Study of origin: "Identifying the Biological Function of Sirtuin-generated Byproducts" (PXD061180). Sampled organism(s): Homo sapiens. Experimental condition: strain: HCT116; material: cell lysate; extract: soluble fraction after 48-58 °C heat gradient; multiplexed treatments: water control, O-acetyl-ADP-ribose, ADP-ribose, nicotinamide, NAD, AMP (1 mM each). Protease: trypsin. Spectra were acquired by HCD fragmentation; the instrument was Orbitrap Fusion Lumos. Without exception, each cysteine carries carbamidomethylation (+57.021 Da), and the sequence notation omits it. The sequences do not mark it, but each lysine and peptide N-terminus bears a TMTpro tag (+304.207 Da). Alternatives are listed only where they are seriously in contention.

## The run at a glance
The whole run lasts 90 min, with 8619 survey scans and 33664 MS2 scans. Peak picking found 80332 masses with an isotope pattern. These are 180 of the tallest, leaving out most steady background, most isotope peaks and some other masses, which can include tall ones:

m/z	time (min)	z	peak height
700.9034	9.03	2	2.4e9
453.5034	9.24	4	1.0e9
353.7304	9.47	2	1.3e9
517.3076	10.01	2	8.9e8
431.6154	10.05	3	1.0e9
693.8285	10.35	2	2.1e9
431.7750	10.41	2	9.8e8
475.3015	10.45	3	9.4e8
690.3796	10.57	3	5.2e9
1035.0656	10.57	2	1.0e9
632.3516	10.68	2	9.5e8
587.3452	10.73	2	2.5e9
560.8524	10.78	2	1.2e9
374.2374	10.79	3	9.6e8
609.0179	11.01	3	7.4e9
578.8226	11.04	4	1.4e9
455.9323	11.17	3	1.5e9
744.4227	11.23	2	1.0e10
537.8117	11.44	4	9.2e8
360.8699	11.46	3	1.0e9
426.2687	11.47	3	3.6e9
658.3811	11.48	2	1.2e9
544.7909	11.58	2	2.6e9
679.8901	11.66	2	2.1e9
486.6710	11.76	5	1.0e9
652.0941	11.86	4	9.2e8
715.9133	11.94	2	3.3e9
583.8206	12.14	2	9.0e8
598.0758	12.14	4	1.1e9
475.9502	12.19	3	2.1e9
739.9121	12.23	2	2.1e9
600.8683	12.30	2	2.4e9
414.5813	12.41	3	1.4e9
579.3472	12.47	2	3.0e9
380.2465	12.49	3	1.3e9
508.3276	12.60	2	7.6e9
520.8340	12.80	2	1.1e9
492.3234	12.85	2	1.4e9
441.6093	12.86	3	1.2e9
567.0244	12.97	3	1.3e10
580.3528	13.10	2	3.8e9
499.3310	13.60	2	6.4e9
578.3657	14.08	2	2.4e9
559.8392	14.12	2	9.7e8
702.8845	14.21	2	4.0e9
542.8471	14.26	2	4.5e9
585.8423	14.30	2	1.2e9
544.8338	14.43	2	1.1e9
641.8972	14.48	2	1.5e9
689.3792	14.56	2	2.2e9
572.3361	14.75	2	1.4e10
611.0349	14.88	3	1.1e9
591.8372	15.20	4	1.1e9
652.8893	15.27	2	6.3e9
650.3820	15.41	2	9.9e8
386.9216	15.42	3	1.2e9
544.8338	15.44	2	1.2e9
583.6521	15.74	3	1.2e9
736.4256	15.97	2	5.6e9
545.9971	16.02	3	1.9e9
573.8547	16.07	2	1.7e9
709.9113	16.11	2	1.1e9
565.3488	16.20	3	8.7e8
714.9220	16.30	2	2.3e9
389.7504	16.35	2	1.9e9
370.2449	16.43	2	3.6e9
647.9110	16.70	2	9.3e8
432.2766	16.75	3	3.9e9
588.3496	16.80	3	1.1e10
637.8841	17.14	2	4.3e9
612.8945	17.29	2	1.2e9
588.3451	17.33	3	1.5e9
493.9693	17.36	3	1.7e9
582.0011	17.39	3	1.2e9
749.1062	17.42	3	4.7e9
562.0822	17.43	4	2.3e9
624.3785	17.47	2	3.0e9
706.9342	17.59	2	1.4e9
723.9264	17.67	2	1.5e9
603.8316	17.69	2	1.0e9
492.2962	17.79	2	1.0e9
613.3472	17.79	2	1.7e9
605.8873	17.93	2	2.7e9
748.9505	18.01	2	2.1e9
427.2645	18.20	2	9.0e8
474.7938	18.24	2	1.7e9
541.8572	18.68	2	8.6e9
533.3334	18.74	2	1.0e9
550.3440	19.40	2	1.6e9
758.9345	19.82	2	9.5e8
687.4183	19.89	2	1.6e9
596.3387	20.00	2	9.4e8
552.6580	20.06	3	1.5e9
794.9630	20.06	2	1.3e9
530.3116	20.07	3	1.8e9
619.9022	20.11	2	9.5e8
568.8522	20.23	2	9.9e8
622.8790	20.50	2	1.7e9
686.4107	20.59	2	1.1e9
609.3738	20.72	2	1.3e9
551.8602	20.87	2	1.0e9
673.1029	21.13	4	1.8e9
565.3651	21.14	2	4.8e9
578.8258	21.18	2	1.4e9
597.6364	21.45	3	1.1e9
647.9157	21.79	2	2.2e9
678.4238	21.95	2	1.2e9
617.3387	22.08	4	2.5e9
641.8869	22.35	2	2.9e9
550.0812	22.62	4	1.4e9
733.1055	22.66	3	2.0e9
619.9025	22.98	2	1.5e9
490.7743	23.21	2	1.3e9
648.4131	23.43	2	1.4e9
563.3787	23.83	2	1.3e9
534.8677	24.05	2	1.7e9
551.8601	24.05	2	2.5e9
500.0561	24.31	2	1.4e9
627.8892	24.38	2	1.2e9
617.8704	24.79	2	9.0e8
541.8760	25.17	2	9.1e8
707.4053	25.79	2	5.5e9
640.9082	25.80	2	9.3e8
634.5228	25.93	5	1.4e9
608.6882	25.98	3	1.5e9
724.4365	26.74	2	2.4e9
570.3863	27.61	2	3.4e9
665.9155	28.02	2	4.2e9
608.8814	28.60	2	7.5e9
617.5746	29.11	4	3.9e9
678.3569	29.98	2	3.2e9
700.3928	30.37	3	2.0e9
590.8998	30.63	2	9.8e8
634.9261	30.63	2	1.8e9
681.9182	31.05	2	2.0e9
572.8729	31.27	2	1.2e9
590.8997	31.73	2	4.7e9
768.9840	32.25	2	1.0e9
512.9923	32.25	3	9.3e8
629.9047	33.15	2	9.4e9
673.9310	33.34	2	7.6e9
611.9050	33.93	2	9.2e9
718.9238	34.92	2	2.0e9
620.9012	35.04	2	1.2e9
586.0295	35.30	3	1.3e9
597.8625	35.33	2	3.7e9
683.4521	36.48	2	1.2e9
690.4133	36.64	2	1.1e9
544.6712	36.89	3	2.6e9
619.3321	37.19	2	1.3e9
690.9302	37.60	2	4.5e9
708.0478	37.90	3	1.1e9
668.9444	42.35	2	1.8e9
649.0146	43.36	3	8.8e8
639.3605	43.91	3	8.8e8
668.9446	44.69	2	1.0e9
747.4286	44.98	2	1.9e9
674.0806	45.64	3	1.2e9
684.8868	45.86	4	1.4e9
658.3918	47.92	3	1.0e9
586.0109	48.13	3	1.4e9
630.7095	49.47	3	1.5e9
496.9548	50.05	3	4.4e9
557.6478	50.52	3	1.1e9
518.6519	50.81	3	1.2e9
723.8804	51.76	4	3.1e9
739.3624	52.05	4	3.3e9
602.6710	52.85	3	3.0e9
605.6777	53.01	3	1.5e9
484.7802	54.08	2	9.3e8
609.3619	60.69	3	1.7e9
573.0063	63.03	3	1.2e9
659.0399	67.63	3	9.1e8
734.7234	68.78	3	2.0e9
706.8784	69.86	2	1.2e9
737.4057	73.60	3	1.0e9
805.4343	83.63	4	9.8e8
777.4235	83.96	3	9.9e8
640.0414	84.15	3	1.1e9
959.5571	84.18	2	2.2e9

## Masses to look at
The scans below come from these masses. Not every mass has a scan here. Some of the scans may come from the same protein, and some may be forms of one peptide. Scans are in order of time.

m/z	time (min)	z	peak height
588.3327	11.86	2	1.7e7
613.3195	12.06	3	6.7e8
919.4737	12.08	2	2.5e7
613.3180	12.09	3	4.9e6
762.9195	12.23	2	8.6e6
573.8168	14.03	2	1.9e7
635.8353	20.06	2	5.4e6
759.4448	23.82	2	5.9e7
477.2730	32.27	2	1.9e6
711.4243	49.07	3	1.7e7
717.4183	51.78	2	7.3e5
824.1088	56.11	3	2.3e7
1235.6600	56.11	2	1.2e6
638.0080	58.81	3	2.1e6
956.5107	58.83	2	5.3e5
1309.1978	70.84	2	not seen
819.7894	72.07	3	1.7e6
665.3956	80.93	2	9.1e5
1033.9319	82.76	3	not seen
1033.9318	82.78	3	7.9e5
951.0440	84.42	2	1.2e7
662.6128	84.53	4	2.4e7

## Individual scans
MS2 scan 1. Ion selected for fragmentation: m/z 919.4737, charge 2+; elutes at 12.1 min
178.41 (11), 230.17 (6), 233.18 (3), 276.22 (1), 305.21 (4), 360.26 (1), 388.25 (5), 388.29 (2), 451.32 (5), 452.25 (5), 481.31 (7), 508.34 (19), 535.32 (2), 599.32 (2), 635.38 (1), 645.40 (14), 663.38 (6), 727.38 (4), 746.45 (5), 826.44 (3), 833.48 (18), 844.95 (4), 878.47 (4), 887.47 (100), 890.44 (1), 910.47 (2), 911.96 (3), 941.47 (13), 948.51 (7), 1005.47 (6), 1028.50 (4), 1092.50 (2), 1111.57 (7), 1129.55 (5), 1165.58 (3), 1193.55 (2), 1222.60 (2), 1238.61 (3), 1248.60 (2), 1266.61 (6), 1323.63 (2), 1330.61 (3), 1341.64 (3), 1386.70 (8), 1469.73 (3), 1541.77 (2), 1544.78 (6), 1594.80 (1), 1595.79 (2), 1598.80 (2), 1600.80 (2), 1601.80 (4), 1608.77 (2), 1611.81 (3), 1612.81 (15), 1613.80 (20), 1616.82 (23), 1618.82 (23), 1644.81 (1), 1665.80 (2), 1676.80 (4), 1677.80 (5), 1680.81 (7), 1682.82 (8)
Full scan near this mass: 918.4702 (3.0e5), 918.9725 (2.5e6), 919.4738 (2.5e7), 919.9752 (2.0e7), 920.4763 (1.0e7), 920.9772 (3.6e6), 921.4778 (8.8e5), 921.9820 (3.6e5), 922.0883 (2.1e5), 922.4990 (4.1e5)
Call: M[+15.9949]FQYDSTHGK [99%]
Explained peaks:
| m/z | ion |
|---|---|
| 305.21 | cleaved tag |
| 451.32 | y1 |
| 452.25 | b1 |
| 508.34 | y2 |
| 535.32 | b2-CH4SO |
| 599.32 | b2 |
| 645.40 | y3 |
| 663.38 | b3-CH4SO |
| 727.38 | b3 |
| 746.45 | y4 |
| 826.44 | b4-CH4SO |
| 833.48 | y5 |
| 887.47 | p-CH4SO 2+ |
| 890.44 | b4 |
| 910.47 | p-H2O 2+ |
| 941.47 | b5-CH4SO |
| 948.51 | y6 |
| 1005.47 | b5 |
| 1028.50 | b6-CH4SO |
| 1092.50 | b6 |
| 1111.57 | y7 |
| 1129.55 | b7-CH4SO |
| 1193.55 | b7 |
| 1222.60 | y8-NH3 |
| 1266.61 | b8-CH4SO |
| 1323.63 | b9-CH4SO |
| 1330.61 | b8 |
| 1386.70 | y9 |

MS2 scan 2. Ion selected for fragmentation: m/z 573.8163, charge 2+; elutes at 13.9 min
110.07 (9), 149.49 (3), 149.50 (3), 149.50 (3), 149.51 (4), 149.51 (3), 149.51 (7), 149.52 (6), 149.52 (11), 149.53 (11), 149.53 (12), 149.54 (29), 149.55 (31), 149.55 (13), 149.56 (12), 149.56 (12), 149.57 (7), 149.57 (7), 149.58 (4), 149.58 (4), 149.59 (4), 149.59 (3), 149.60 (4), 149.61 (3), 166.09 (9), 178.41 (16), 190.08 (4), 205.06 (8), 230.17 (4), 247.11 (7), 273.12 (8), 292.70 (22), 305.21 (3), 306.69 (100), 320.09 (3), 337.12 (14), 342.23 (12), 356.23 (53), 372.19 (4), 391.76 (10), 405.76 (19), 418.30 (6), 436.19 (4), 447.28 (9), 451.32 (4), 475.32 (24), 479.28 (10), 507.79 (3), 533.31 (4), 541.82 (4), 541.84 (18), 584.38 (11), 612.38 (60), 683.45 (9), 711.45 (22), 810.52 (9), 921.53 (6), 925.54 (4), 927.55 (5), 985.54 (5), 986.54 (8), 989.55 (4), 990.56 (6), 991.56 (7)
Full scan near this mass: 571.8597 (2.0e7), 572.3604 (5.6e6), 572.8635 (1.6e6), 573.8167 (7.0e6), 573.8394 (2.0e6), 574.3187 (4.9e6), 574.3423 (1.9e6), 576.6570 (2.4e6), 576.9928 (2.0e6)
Call: LGHVVM[+15.9949]GN [99%]
Explained peaks:
| m/z | ion |
|---|---|
| 110.07 | imm. H |
| 190.08 | y2 |
| 273.12 | y3-CH4SO |
| 305.21 | cleaved tag |
| 320.09 | y3-NH3 |
| 337.12 | y3 |
| 356.23 | b4 2+ |
| 372.19 | y4-CH4SO |
| 405.76 | b5 2+ |
| 418.30 | b1 |
| 436.19 | y4 |
| 475.32 | b2 |
| 479.28 | b6 2+ |
| 507.79 | b7 2+ |
| 541.82 | p-CH4SO 2+ |
| 584.38 | a3 |
| 612.38 | b3 |
| 683.45 | a4 |
| 711.45 | b4 |
| 810.52 | b5 |

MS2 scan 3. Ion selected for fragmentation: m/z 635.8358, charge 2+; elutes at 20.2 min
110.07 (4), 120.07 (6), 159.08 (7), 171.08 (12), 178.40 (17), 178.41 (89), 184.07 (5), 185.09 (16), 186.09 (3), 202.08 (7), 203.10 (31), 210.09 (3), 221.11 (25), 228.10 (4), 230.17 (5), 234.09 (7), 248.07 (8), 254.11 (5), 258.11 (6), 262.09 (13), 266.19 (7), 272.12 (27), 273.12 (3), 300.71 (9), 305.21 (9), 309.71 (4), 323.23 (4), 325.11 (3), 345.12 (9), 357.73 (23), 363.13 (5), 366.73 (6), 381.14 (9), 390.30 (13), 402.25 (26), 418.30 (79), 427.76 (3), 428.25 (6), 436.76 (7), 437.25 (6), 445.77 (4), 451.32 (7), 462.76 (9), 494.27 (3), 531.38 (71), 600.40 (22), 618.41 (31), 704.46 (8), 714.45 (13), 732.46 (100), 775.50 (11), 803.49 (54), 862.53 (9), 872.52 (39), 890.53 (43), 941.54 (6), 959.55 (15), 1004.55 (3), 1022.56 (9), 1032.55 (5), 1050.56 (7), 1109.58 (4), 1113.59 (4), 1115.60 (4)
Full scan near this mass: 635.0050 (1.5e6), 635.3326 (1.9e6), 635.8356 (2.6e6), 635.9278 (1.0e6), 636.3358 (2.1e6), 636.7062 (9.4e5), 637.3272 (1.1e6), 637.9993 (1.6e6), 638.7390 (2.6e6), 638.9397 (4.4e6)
Call: IISNASCTT [99%]
Explained peaks:
| m/z | ion |
|---|---|
| 120.07 | y1 |
| 159.08 | internal AS |
| 184.07 | internal SN-H2O |
| 186.09 | internal NA |
| 202.08 | internal SN |
| 203.10 | y2-H2O |
| 221.11 | y2 |
| 234.09 | internal CT-CO |
| 248.07 | internal SC |
| 262.09 | internal CT |
| 273.12 | internal SNA |
| 305.21 | cleaved tag |
| 363.13 | y3-H2O |
| 381.14 | y3 |
| 390.30 | a1 |
| 418.30 | b1 |
| 531.38 | b2 |
| 600.40 | b3-H2O |
| 618.41 | b3 |
| 704.46 | a4 |
| 714.45 | b4-H2O |
| 732.46 | b4 |
| 775.50 | a5 |
| 803.49 | b5 |
| 862.53 | a6 |
| 872.52 | b6-H2O |
| 890.53 | b6 |
| 1022.56 | a7 |
| 1032.55 | b7-H2O |
| 1050.56 | b7 |

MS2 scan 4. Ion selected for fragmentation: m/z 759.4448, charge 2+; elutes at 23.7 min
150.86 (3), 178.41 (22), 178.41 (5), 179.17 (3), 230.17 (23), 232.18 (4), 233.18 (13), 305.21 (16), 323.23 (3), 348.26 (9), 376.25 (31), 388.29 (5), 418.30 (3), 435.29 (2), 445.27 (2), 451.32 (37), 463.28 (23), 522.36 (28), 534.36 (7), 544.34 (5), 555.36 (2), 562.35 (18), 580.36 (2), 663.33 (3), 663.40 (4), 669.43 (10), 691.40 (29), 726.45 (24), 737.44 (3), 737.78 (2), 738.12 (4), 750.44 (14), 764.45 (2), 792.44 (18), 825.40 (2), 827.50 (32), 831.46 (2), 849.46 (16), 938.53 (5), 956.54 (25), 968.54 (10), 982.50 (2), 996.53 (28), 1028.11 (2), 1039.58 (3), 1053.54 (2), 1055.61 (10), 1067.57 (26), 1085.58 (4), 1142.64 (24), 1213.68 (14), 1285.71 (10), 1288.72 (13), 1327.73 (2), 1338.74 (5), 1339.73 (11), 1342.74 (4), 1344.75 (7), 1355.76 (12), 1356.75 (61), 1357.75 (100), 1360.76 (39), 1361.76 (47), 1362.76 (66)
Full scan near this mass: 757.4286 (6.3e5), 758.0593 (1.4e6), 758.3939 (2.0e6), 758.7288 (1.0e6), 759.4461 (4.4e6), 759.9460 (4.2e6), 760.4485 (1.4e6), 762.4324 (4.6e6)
Call: ASVETGFAK [99%]
Explained peaks:
| m/z | ion |
|---|---|
| 305.21 | cleaved tag |
| 348.26 | a1 |
| 376.25 | b1 |
| 435.29 | a2 |
| 445.27 | b2-H2O |
| 451.32 | y1 |
| 463.28 | b2 |
| 522.36 | y2 |
| 534.36 | a3 |
| 544.34 | b3-H2O |
| 562.35 | b3 |
| 663.40 | a4 |
| 669.43 | y3 |
| 691.40 | b4 |
| 726.45 | y4 |
| 750.44 | p-H2O 2+ |
| 764.45 | a5 |
| 792.44 | b5 |
| 827.50 | y5 |
| 831.46 | b6-H2O |
| 849.46 | b6 |
| 938.53 | y6-H2O |
| 956.54 | y6 |
| 968.54 | a7 |
| 996.53 | b7 |
| 1039.58 | a8 |
| 1055.61 | y7 |
| 1067.57 | b8 |
| 1142.64 | y8 |

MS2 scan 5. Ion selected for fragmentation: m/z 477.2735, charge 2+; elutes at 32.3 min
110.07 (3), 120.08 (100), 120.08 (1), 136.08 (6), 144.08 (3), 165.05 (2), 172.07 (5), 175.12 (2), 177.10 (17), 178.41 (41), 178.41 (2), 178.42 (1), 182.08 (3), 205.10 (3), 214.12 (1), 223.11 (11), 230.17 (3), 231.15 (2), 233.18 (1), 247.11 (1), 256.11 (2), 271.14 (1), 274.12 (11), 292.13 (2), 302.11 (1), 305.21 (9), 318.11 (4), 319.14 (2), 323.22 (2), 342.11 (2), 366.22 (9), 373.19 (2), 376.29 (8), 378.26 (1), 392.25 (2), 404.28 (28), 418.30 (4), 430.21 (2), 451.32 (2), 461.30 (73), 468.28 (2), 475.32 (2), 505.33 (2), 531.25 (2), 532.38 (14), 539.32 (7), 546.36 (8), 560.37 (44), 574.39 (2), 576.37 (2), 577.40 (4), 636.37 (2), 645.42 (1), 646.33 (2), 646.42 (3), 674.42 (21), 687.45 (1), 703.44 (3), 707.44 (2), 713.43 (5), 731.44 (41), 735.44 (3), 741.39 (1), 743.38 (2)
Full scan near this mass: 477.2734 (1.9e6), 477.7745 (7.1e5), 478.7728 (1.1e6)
Call: VGVNGFG [90%]
Explained peaks:
| m/z | ion |
|---|---|
| 120.08 | imm. F |
| 144.08 | internal NG-CO |
| 172.07 | internal NG |
| 205.10 | y2-H2O |
| 214.12 | internal VN |
| 223.11 | y2 |
| 271.14 | internal GVN |
| 305.21 | cleaved tag |
| 319.14 | internal NGF |
| 376.29 | a1 |
| 404.28 | b1 |
| 461.30 | b2 |
| 532.38 | a3 |
| 560.37 | b3 |
| 646.42 | a4 |
| 674.42 | b4 |
| 703.44 | a5 |
| 713.43 | b5-H2O |
| 731.44 | b5 |

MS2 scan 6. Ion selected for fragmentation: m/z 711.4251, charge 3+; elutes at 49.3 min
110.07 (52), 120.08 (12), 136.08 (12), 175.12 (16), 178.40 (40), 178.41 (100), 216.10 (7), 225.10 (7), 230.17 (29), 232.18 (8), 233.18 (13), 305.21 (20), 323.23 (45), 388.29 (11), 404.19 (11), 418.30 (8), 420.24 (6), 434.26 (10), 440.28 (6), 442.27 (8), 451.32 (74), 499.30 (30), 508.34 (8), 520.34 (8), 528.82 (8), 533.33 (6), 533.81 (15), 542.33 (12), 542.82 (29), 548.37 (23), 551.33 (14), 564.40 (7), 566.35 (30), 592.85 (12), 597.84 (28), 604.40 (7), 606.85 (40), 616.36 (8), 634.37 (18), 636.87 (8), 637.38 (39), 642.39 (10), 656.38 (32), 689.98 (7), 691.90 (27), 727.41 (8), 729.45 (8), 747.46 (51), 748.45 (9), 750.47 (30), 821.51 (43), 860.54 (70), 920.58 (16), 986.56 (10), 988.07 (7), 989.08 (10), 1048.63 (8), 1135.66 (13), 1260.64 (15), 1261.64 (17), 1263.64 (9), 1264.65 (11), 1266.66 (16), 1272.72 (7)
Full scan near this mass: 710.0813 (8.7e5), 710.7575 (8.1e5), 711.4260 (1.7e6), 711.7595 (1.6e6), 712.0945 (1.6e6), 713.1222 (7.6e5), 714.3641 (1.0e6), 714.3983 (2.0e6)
Call: EVTLIHSQVALADK [99%]
Explained peaks:
| m/z | ion |
|---|---|
| 110.07 | imm. H |
| 216.10 | internal SQ |
| 225.10 | internal HS |
| 305.21 | cleaved tag |
| 434.26 | b1 |
| 451.32 | y1 |
| 499.30 | b6 2+ |
| 533.33 | b2 |
| 533.81 | b7-H2O 2+ |
| 542.82 | b7 2+ |
| 566.35 | y2 |
| 597.84 | b8-H2O 2+ |
| 606.85 | b8 2+ |
| 616.36 | b3-H2O |
| 634.37 | b3 |
| 636.87 | y9 2+ |
| 637.38 | y3 |
| 656.38 | b9 2+ |
| 691.90 | b10 2+ |
| 729.45 | b4-H2O |
| 747.46 | b4 |
| 748.45 | b11 2+ |
| 750.47 | y4 |
| 821.51 | y5 |
| 860.54 | b5 |
| 920.58 | y6 |
| 1048.63 | y7 |
| 1135.66 | y8 |
| 1272.72 | y9 |

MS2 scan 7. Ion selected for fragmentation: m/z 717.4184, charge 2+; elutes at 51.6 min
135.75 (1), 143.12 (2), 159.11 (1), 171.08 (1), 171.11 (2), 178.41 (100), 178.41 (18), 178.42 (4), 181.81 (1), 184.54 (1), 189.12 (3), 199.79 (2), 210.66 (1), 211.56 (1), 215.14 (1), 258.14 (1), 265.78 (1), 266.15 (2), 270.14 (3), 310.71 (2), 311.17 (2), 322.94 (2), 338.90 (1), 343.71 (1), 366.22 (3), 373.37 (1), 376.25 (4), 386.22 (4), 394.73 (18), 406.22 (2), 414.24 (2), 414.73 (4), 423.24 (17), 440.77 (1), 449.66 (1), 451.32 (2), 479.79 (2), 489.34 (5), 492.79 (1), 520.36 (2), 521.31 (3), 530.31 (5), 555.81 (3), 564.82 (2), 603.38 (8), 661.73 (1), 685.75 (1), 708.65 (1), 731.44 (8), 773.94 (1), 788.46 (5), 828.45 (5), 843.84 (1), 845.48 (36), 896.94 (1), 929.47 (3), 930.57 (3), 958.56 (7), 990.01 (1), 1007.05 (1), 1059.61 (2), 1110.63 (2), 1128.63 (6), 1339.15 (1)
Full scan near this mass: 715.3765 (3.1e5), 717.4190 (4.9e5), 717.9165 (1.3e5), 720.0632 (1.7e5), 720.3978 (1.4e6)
Call: AINQGGLTSVAV [99%]
Explained peaks:
| m/z | ion |
|---|---|
| 171.11 | y2-H2O |
| 189.12 | y2 |
| 258.14 | internal SVA |
| 376.25 | b1 |
| 489.34 | b2 |
| 603.38 | b3 |
| 731.44 | b4 |
| 788.46 | b5 |
| 828.45 | b6-NH3 |
| 845.48 | b6 |
| 930.57 | a7 |
| 958.56 | b7 |
| 1059.61 | b8 |
| 1128.63 | b9-H2O |

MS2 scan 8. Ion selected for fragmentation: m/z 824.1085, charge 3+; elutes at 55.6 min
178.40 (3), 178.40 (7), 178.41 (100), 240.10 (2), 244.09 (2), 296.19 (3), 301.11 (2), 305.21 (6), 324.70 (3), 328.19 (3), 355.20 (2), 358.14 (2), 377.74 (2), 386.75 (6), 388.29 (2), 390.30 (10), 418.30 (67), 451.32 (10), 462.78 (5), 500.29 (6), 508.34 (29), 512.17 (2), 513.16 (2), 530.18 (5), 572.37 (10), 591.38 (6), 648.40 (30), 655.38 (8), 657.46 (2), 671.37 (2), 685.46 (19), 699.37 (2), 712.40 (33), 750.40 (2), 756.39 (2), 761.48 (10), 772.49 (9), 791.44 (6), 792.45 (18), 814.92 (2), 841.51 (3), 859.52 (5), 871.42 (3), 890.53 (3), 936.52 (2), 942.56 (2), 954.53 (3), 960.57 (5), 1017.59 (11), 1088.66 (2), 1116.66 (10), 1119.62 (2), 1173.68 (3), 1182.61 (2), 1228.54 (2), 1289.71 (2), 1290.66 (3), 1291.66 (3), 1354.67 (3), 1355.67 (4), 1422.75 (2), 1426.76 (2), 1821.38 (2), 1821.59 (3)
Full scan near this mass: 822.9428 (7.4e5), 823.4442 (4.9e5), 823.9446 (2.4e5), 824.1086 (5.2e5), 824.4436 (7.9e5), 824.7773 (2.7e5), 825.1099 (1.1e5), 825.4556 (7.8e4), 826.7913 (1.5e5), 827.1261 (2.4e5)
Call: IPGISSTGVGDGGNELGM[+15.9949]GK [99%]
Explained peaks:
| m/z | ion |
|---|---|
| 244.09 | internal NE |
| 296.19 | y3-CH4SO 2+ |
| 301.11 | internal GNE |
| 305.21 | cleaved tag |
| 328.19 | y3 2+ |
| 355.20 | internal PGIS |
| 358.14 | internal GGNE |
| 390.30 | a1 |
| 418.30 | b1 |
| 451.32 | y1 |
| 508.34 | y2 |
| 572.37 | b3 |
| 591.38 | y3-CH4SO |
| 648.40 | y4-CH4SO |
| 655.38 | y3 |
| 657.46 | a4 |
| 685.46 | b4 |
| 712.40 | y4 |
| 761.48 | y5-CH4SO |
| 772.49 | b5 |
| 841.51 | b6-H2O |
| 859.52 | b6 |
| 890.53 | y6-CH4SO |
| 936.52 | y6-H2O |
| 942.56 | b7-H2O |
| 954.53 | y6 |
| 960.57 | b7 |
| 1017.59 | b8 |
| 1088.66 | a9 |
| 1116.66 | b9 |
| 1173.68 | b10 |
| 1182.61 | y9 |
| 1290.66 | y11-CH4SO |
| 1291.66 | y11-CH4SO isotope |
| 1354.67 | y11 |
| 1355.67 | y11 isotope |

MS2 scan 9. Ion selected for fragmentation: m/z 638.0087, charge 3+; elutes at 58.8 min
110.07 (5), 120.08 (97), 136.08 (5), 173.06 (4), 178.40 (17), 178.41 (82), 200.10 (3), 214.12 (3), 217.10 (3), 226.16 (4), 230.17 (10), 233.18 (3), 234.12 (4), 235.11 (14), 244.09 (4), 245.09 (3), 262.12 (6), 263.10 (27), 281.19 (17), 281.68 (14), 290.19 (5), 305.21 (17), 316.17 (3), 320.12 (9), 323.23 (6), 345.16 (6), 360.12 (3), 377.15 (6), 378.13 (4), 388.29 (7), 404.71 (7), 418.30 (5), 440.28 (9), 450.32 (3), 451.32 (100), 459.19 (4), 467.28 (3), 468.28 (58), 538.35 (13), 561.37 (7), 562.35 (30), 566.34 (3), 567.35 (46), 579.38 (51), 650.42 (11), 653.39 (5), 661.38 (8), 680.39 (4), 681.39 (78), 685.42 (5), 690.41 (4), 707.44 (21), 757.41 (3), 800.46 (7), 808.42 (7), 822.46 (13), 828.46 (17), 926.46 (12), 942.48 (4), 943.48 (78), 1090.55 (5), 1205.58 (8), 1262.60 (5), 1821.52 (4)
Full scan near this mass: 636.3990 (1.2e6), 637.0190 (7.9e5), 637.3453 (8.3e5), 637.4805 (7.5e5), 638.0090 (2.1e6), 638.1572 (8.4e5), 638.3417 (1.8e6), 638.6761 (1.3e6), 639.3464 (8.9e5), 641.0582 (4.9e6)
Call: YVNFDFDGAQK [99%]
Explained peaks:
| m/z | ion |
|---|---|
| 120.08 | imm. F |
| 136.08 | imm. Y |
| 173.06 | internal DG |
| 200.10 | internal AQ |
| 214.12 | internal VN |
| 226.16 | y1 2+ |
| 234.12 | internal NF-CO |
| 235.11 | internal FD-CO |
| 244.09 | internal DGA |
| 262.12 | internal NF |
| 263.10 | internal FD |
| 281.68 | y2-NH3 2+ |
| 290.19 | y2 2+ |
| 305.21 | cleaved tag |
| 320.12 | internal FDG |
| 377.15 | internal NFD |
| 378.13 | internal DFD |
| 440.28 | a1 |
| 451.32 | y1 |
| 468.28 | b1 |
| 561.37 | y2-H2O |
| 562.35 | y2-NH3 |
| 567.35 | b2 |
| 579.38 | y2 |
| 650.42 | y3 |
| 653.39 | a3 |
| 681.39 | b3 |
| 690.41 | y4-NH3 |
| 707.44 | y4 |
| 800.46 | a4 |
| 822.46 | y5 |
| 828.46 | b4 |
| 926.46 | b5-NH3 |
| 943.48 | b5 |
| 1090.55 | b6 |
| 1205.58 | b7 |
| 1262.60 | b8 |

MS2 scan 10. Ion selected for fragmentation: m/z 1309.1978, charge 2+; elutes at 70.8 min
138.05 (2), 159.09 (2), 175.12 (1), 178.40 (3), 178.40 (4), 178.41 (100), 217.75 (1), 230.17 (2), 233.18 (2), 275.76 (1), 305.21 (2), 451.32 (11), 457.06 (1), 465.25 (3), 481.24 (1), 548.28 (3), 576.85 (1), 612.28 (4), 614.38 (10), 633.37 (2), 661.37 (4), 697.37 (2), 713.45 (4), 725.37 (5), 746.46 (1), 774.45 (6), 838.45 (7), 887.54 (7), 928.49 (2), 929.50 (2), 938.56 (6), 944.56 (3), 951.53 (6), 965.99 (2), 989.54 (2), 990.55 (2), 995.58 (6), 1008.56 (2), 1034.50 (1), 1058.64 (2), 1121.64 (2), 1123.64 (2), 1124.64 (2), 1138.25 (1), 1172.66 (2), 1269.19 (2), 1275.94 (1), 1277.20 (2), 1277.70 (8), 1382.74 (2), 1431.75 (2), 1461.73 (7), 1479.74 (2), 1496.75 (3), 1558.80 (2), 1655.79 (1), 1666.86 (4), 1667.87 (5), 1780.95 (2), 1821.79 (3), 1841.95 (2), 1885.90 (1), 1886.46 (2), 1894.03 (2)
Call: CM[+15.9949]ILIGIDEEQGPQVYK [99%]
Explained peaks:
| m/z | ion |
|---|---|
| 305.21 | cleaved tag |
| 451.32 | y1 |
| 465.25 | b1 |
| 548.28 | b2-CH4SO |
| 612.28 | b2 |
| 614.38 | y2 |
| 661.37 | b3-CH4SO |
| 697.37 | a3 |
| 713.45 | y3 |
| 725.37 | b3 |
| 774.45 | b4-CH4SO |
| 838.45 | b4 |
| 887.54 | b5-CH4SO |
| 938.56 | y5 |
| 944.56 | b6-CH4SO |
| 951.53 | b5 |
| 990.55 | b6-H2O |
| 995.58 | y6 |
| 1008.56 | b6 |
| 1121.64 | b7 |
| 1123.64 | y7 |
| 1124.64 | y7 isotope |
| 1172.66 | b8-CH4SO |
| 1277.20 | p-CH4SO 2+ |
| 1479.74 | y10-NH3 |
| 1496.75 | y10 |
| 1666.86 | y12 |
| 1667.87 | y12 isotope |

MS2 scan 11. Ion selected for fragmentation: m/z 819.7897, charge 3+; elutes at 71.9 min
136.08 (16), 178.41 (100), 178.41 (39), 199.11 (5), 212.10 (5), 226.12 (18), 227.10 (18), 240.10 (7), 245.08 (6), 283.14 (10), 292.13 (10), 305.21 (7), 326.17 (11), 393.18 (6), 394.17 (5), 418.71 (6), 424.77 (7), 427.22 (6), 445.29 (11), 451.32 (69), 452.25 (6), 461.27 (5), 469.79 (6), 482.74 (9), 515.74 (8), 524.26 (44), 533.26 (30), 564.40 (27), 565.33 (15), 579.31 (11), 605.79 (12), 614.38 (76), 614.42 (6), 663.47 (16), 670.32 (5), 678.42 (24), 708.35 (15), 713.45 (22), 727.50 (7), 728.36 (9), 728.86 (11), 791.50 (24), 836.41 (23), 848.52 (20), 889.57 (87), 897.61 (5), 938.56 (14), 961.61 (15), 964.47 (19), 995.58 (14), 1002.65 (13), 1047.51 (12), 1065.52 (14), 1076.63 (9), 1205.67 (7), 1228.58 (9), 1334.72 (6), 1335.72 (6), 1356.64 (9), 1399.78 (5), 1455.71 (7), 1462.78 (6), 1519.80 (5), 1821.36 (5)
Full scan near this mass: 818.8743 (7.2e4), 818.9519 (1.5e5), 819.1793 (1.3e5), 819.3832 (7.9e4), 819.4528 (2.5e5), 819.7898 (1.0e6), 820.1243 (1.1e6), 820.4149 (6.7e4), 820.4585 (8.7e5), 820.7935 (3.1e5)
Compared with scan 10, the neutral mass is about 160.03 Da lighter. Recurring here: scan 10's y1, y2, y3, y5 and y6. Moved by the same mass: scan 10's b2 to 452.25 (b1 here), b3 to 565.33 (b2 here), b4 to 678.42 (b3 here), b5 to 791.50 (b4 here), b6 to 848.52 (b5 here).
Call: M[+15.9949]ILIGIDEEQGPQVYK [99%]
Explained peaks:
| m/z | ion |
|---|---|
| 136.08 | imm. Y |
| 283.14 | internal QGP |
| 305.21 | cleaved tag |
| 451.32 | y1 |
| 452.25 | b1 |
| 461.27 | y5-NH3 2+ |
| 469.79 | y5 2+ |
| 565.33 | b2 |
| 614.38 | y2 |
| 614.42 | b3-CH4SO |
| 678.42 | b3 |
| 713.45 | y3 |
| 727.50 | b4-CH4SO |
| 791.50 | b4 |
| 848.52 | b5 |
| 897.61 | b6-CH4SO |
| 938.56 | y5 |
| 961.61 | b6 |
| 995.58 | y6 |
| 1076.63 | b7 |
| 1205.67 | b8 |
| 1334.72 | b9 |
| 1335.72 | b9 isotope |
| 1462.78 | b10 |
| 1519.80 | b11 |

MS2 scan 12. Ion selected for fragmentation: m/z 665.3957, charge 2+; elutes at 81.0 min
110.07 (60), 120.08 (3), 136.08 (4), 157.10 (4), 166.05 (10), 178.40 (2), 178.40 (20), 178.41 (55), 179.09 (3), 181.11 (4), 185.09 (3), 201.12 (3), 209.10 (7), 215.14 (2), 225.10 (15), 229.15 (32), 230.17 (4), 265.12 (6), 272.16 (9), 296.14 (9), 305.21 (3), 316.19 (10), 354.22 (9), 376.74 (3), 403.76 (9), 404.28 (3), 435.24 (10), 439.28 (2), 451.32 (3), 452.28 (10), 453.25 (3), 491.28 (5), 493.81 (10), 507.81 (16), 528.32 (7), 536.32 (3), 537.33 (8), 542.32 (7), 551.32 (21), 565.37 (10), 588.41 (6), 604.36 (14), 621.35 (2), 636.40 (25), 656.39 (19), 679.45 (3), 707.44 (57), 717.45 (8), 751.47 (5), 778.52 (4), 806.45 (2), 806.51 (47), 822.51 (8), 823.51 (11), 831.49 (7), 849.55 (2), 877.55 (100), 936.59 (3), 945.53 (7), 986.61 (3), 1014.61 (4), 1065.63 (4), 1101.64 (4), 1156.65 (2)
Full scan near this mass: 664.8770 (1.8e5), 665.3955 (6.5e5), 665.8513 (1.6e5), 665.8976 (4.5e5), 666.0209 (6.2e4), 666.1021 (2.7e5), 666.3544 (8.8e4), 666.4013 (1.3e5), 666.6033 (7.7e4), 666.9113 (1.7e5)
Call: FLAAVAHSPL [99%]
Explained peaks:
| m/z | ion |
|---|---|
| 110.07 | imm. H |
| 120.08 | imm. F |
| 157.10 | internal SP-CO |
| 181.11 | internal AH-CO |
| 185.09 | internal SP |
| 209.10 | internal AH |
| 225.10 | internal HS |
| 229.15 | y2 |
| 296.14 | internal AHS |
| 305.21 | cleaved tag |
| 316.19 | y3 |
| 435.24 | y4-H2O |
| 452.28 | b1 |
| 453.25 | y4 |
| 507.81 | b7 2+ |
| 542.32 | b8-H2O 2+ |
| 551.32 | b8 2+ |
| 565.37 | b2 |
| 636.40 | b3 |
| 656.39 | p-H2O 2+ |
| 679.45 | a4 |
| 707.44 | b4 |
| 778.52 | a5 |
| 806.51 | b5 |
| 849.55 | a6 |
| 877.55 | b6 |
| 986.61 | a7 |
| 1014.61 | b7 |
| 1101.64 | b8 |

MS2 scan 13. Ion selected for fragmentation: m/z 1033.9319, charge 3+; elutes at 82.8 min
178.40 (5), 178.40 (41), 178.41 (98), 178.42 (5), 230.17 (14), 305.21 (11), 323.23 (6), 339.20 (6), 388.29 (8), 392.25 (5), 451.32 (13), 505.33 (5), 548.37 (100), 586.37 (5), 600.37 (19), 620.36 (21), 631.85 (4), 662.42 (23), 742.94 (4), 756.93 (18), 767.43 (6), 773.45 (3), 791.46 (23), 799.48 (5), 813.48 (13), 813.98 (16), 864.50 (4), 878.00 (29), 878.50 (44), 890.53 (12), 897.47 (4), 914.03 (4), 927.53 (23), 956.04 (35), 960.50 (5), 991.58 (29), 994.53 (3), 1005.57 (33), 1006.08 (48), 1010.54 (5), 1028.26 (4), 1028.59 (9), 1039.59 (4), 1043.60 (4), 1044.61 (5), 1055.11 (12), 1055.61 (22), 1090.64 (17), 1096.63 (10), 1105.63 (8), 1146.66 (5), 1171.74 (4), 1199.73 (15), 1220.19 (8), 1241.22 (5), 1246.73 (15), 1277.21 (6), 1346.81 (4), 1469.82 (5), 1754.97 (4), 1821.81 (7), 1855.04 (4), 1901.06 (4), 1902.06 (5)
Call: SIDFKPSEIEVGVVTVENPK [99%]
Explained peaks:
| m/z | ion |
|---|---|
| 305.21 | cleaved tag |
| 392.25 | b1 |
| 451.32 | y1 |
| 505.33 | b2 |
| 548.37 | y2 |
| 600.37 | b5 2+ |
| 620.36 | b3 |
| 662.42 | y3 |
| 756.93 | b8 2+ |
| 767.43 | b4 |
| 773.45 | y4-H2O |
| 791.46 | y4 |
| 813.48 | b9 2+ |
| 813.98 | b9 2+ isotope |
| 878.00 | b10 2+ |
| 878.50 | b10 2+ isotope |
| 890.53 | y5 |
| 927.53 | b11 2+ |
| 956.04 | b12 2+ |
| 991.58 | y6 |
| 1005.57 | b13 2+ |
| 1006.08 | b13 2+ isotope |
| 1028.26 | p-NH3 3+ |
| 1028.59 | p-NH3 3+ isotope |
| 1055.11 | b14 2+ |
| 1055.61 | b14 2+ isotope |
| 1090.64 | y7 |
| 1096.63 | b15-H2O 2+ |
| 1105.63 | b15 2+ |
| 1146.66 | b16-NH3 2+ |
| 1171.74 | a5 |
| 1199.73 | b5 |
| 1246.73 | y9 |
| 1754.97 | b10 |
| 1901.06 | y15 |
| 1902.06 | y15 isotope |

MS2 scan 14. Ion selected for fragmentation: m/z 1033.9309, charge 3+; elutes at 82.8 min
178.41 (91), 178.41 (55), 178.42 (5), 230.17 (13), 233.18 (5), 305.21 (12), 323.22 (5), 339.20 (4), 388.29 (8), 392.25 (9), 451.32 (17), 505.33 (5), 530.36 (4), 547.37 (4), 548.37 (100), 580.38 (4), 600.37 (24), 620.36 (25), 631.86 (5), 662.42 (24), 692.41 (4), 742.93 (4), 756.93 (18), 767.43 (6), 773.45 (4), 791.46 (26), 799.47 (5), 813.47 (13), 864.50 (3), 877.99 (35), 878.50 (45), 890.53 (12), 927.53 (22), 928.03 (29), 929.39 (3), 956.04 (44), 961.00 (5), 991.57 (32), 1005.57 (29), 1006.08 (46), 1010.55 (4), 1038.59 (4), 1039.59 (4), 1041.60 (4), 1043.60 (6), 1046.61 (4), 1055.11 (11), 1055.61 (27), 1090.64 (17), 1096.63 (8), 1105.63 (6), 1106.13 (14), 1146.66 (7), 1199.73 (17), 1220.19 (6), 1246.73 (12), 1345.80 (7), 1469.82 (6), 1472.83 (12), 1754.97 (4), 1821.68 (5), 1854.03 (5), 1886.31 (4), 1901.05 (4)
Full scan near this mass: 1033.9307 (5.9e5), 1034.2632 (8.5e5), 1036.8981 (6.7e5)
Same precursor as scan 13 and at about the same time. Recurring here: that scan's y2, y3, y4, y5, y6, y7, y9 and y15.
Call: SIDFKPSEIEVGVVTVENPK [99%]
Explained peaks:
| m/z | ion |
|---|---|
| 305.21 | cleaved tag |
| 392.25 | b1 |
| 451.32 | y1 |
| 505.33 | b2 |
| 530.36 | y2-H2O |
| 548.37 | y2 |
| 580.38 | internal FK |
| 600.37 | b5 2+ |
| 620.36 | b3 |
| 662.42 | y3 |
| 692.41 | b7 2+ |
| 756.93 | b8 2+ |
| 767.43 | b4 |
| 773.45 | y4-H2O |
| 791.46 | y4 |
| 813.47 | b9 2+ |
| 877.99 | b10 2+ |
| 878.50 | b10 2+ isotope |
| 890.53 | y5 |
| 927.53 | b11 2+ |
| 928.03 | b11 2+ isotope |
| 956.04 | b12 2+ |
| 991.57 | y6 |
| 1005.57 | b13 2+ |
| 1006.08 | b13 2+ isotope |
| 1055.11 | b14 2+ |
| 1090.64 | y7 |
| 1096.63 | b15-H2O 2+ |
| 1105.63 | b15 2+ |
| 1106.13 | b15 2+ isotope |
| 1146.66 | b16-NH3 2+ |
| 1199.73 | b5 |
| 1246.73 | y9 |
| 1345.80 | y10 |
| 1754.97 | b10 |
| 1901.05 | y15 |

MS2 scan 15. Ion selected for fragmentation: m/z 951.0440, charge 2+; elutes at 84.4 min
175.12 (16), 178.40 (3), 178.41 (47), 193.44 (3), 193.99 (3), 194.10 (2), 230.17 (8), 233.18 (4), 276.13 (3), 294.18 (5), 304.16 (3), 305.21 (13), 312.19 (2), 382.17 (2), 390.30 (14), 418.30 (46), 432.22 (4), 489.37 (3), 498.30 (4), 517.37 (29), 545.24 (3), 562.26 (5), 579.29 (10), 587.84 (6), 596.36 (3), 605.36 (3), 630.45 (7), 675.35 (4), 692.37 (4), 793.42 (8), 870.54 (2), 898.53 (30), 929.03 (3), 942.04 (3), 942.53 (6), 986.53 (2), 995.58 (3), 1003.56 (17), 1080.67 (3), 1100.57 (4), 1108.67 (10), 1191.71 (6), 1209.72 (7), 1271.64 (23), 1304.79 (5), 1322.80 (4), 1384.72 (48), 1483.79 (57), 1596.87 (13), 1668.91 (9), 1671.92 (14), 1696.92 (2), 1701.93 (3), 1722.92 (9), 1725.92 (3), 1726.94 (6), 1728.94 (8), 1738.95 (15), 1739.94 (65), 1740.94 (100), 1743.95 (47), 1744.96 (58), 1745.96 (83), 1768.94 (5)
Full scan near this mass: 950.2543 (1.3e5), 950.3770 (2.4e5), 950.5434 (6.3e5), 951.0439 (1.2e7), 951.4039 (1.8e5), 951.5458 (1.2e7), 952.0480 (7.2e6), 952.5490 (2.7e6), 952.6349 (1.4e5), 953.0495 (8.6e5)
Call: LVINGN[-17.0265]PITIFQER [40%]; else LVIN[-17.0265]GNPITIFQER [30%]
Explained peaks, taking the likeliest candidate:
| m/z | ion |
|---|---|
| 175.12 | y1 |
| 276.13 | internal FQ |
| 294.18 | internal PIT-H2O |
| 304.16 | y2 |
| 305.21 | cleaved tag |
| 312.19 | internal PIT |
| 382.17 | internal INGN[-17.0265] |
| 390.30 | a1 |
| 418.30 | b1 |
| 432.22 | y3 |
| 489.37 | a2 |
| 517.37 | b2 |
| 562.26 | y4-NH3 |
| 579.29 | y4 |
| 630.45 | b3 |
| 675.35 | y5-NH3 |
| 692.37 | y5 |
| 793.42 | y6 |
| 870.54 | a6 |
| 898.53 | b6 |
| 942.04 | p-H2O 2+ |
| 942.53 | p-NH3 2+ |
| 986.53 | y8-NH3 |
| 995.58 | b7 |
| 1003.56 | y8 |
| 1080.67 | a8 |
| 1100.57 | y9 |
| 1108.67 | b8 |
| 1191.71 | b9-H2O |
| 1209.72 | b9 |
| 1271.64 | y11 |
| 1304.79 | b10-H2O |
| 1322.80 | b10 |
| 1384.72 | y12 |
| 1483.79 | y13 |

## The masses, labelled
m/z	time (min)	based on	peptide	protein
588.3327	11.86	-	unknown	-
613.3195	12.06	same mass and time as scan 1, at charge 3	M[+15.9949]FQYDSTHGK	GAPDH
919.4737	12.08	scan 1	M[+15.9949]FQYDSTHGK	GAPDH
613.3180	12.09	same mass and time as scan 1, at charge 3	M[+15.9949]FQYDSTHGK	GAPDH
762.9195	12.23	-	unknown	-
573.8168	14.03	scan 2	LGHVVM[+15.9949]GN	EIF3E
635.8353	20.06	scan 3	IISNASCTT	GAPDH
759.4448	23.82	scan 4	ASVETGFAK	AIFM2
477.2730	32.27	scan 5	VGVNGFG	GAPDH
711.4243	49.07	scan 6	EVTLIHSQVALADK	AIFM2
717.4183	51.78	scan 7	AINQGGLTSVAV	PSMA6
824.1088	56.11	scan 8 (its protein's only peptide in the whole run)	IPGISSTGVGDGGNELGM[+15.9949]GK	DGLUCY (rests on one peptide)
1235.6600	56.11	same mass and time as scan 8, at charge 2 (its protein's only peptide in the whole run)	IPGISSTGVGDGGNELGM[+15.9949]GK	DGLUCY (rests on one peptide)
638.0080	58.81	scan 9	YVNFDFDGAQK	EIF3E
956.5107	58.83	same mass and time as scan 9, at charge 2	YVNFDFDGAQK	EIF3E
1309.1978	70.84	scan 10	CM[+15.9949]ILIGIDEEQGPQVYK	PSMA6
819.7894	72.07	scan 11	M[+15.9949]ILIGIDEEQGPQVYK	PSMA6
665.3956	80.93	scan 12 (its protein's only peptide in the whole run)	FLAAVAHSPL	MOV10 (rests on one peptide)
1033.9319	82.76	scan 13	SIDFKPSEIEVGVVTVENPK	PSMA6
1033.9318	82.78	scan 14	SIDFKPSEIEVGVVTVENPK	PSMA6
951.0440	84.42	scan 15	LVINGN[-17.0265]PITIFQER (only a guess)	GAPDH, if the peptide is right
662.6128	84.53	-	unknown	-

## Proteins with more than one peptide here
- Scans 1, 3 and 5: 3 peptides of Glyceraldehyde-3-phosphate dehydrogenase (GAPDH, P04406). These scans cover residues 6-12, 46-55 and 146-154 of its 335 residues. Scan 15 may belong here too.
- Scans 2 and 9: 2 peptides of Eukaryotic translation initiation factor 3 subunit E (EIF3E, P60228). These scans cover residues 300-310 and 388-395 of its 445 residues.
- Scans 4 and 6: 2 peptides of Ferroptosis suppressor protein 1 (AIFM2, Q9BRQ8). These scans cover residues 55-63 and 169-182 of its 373 residues.
- Scans 7, 10, 11, 13 and 14: 4 peptides of Proteasome subunit alpha type-6 (PSMA6, P60900). These scans cover residues 31-42, 137-153 and 207-226 of its 246 residues.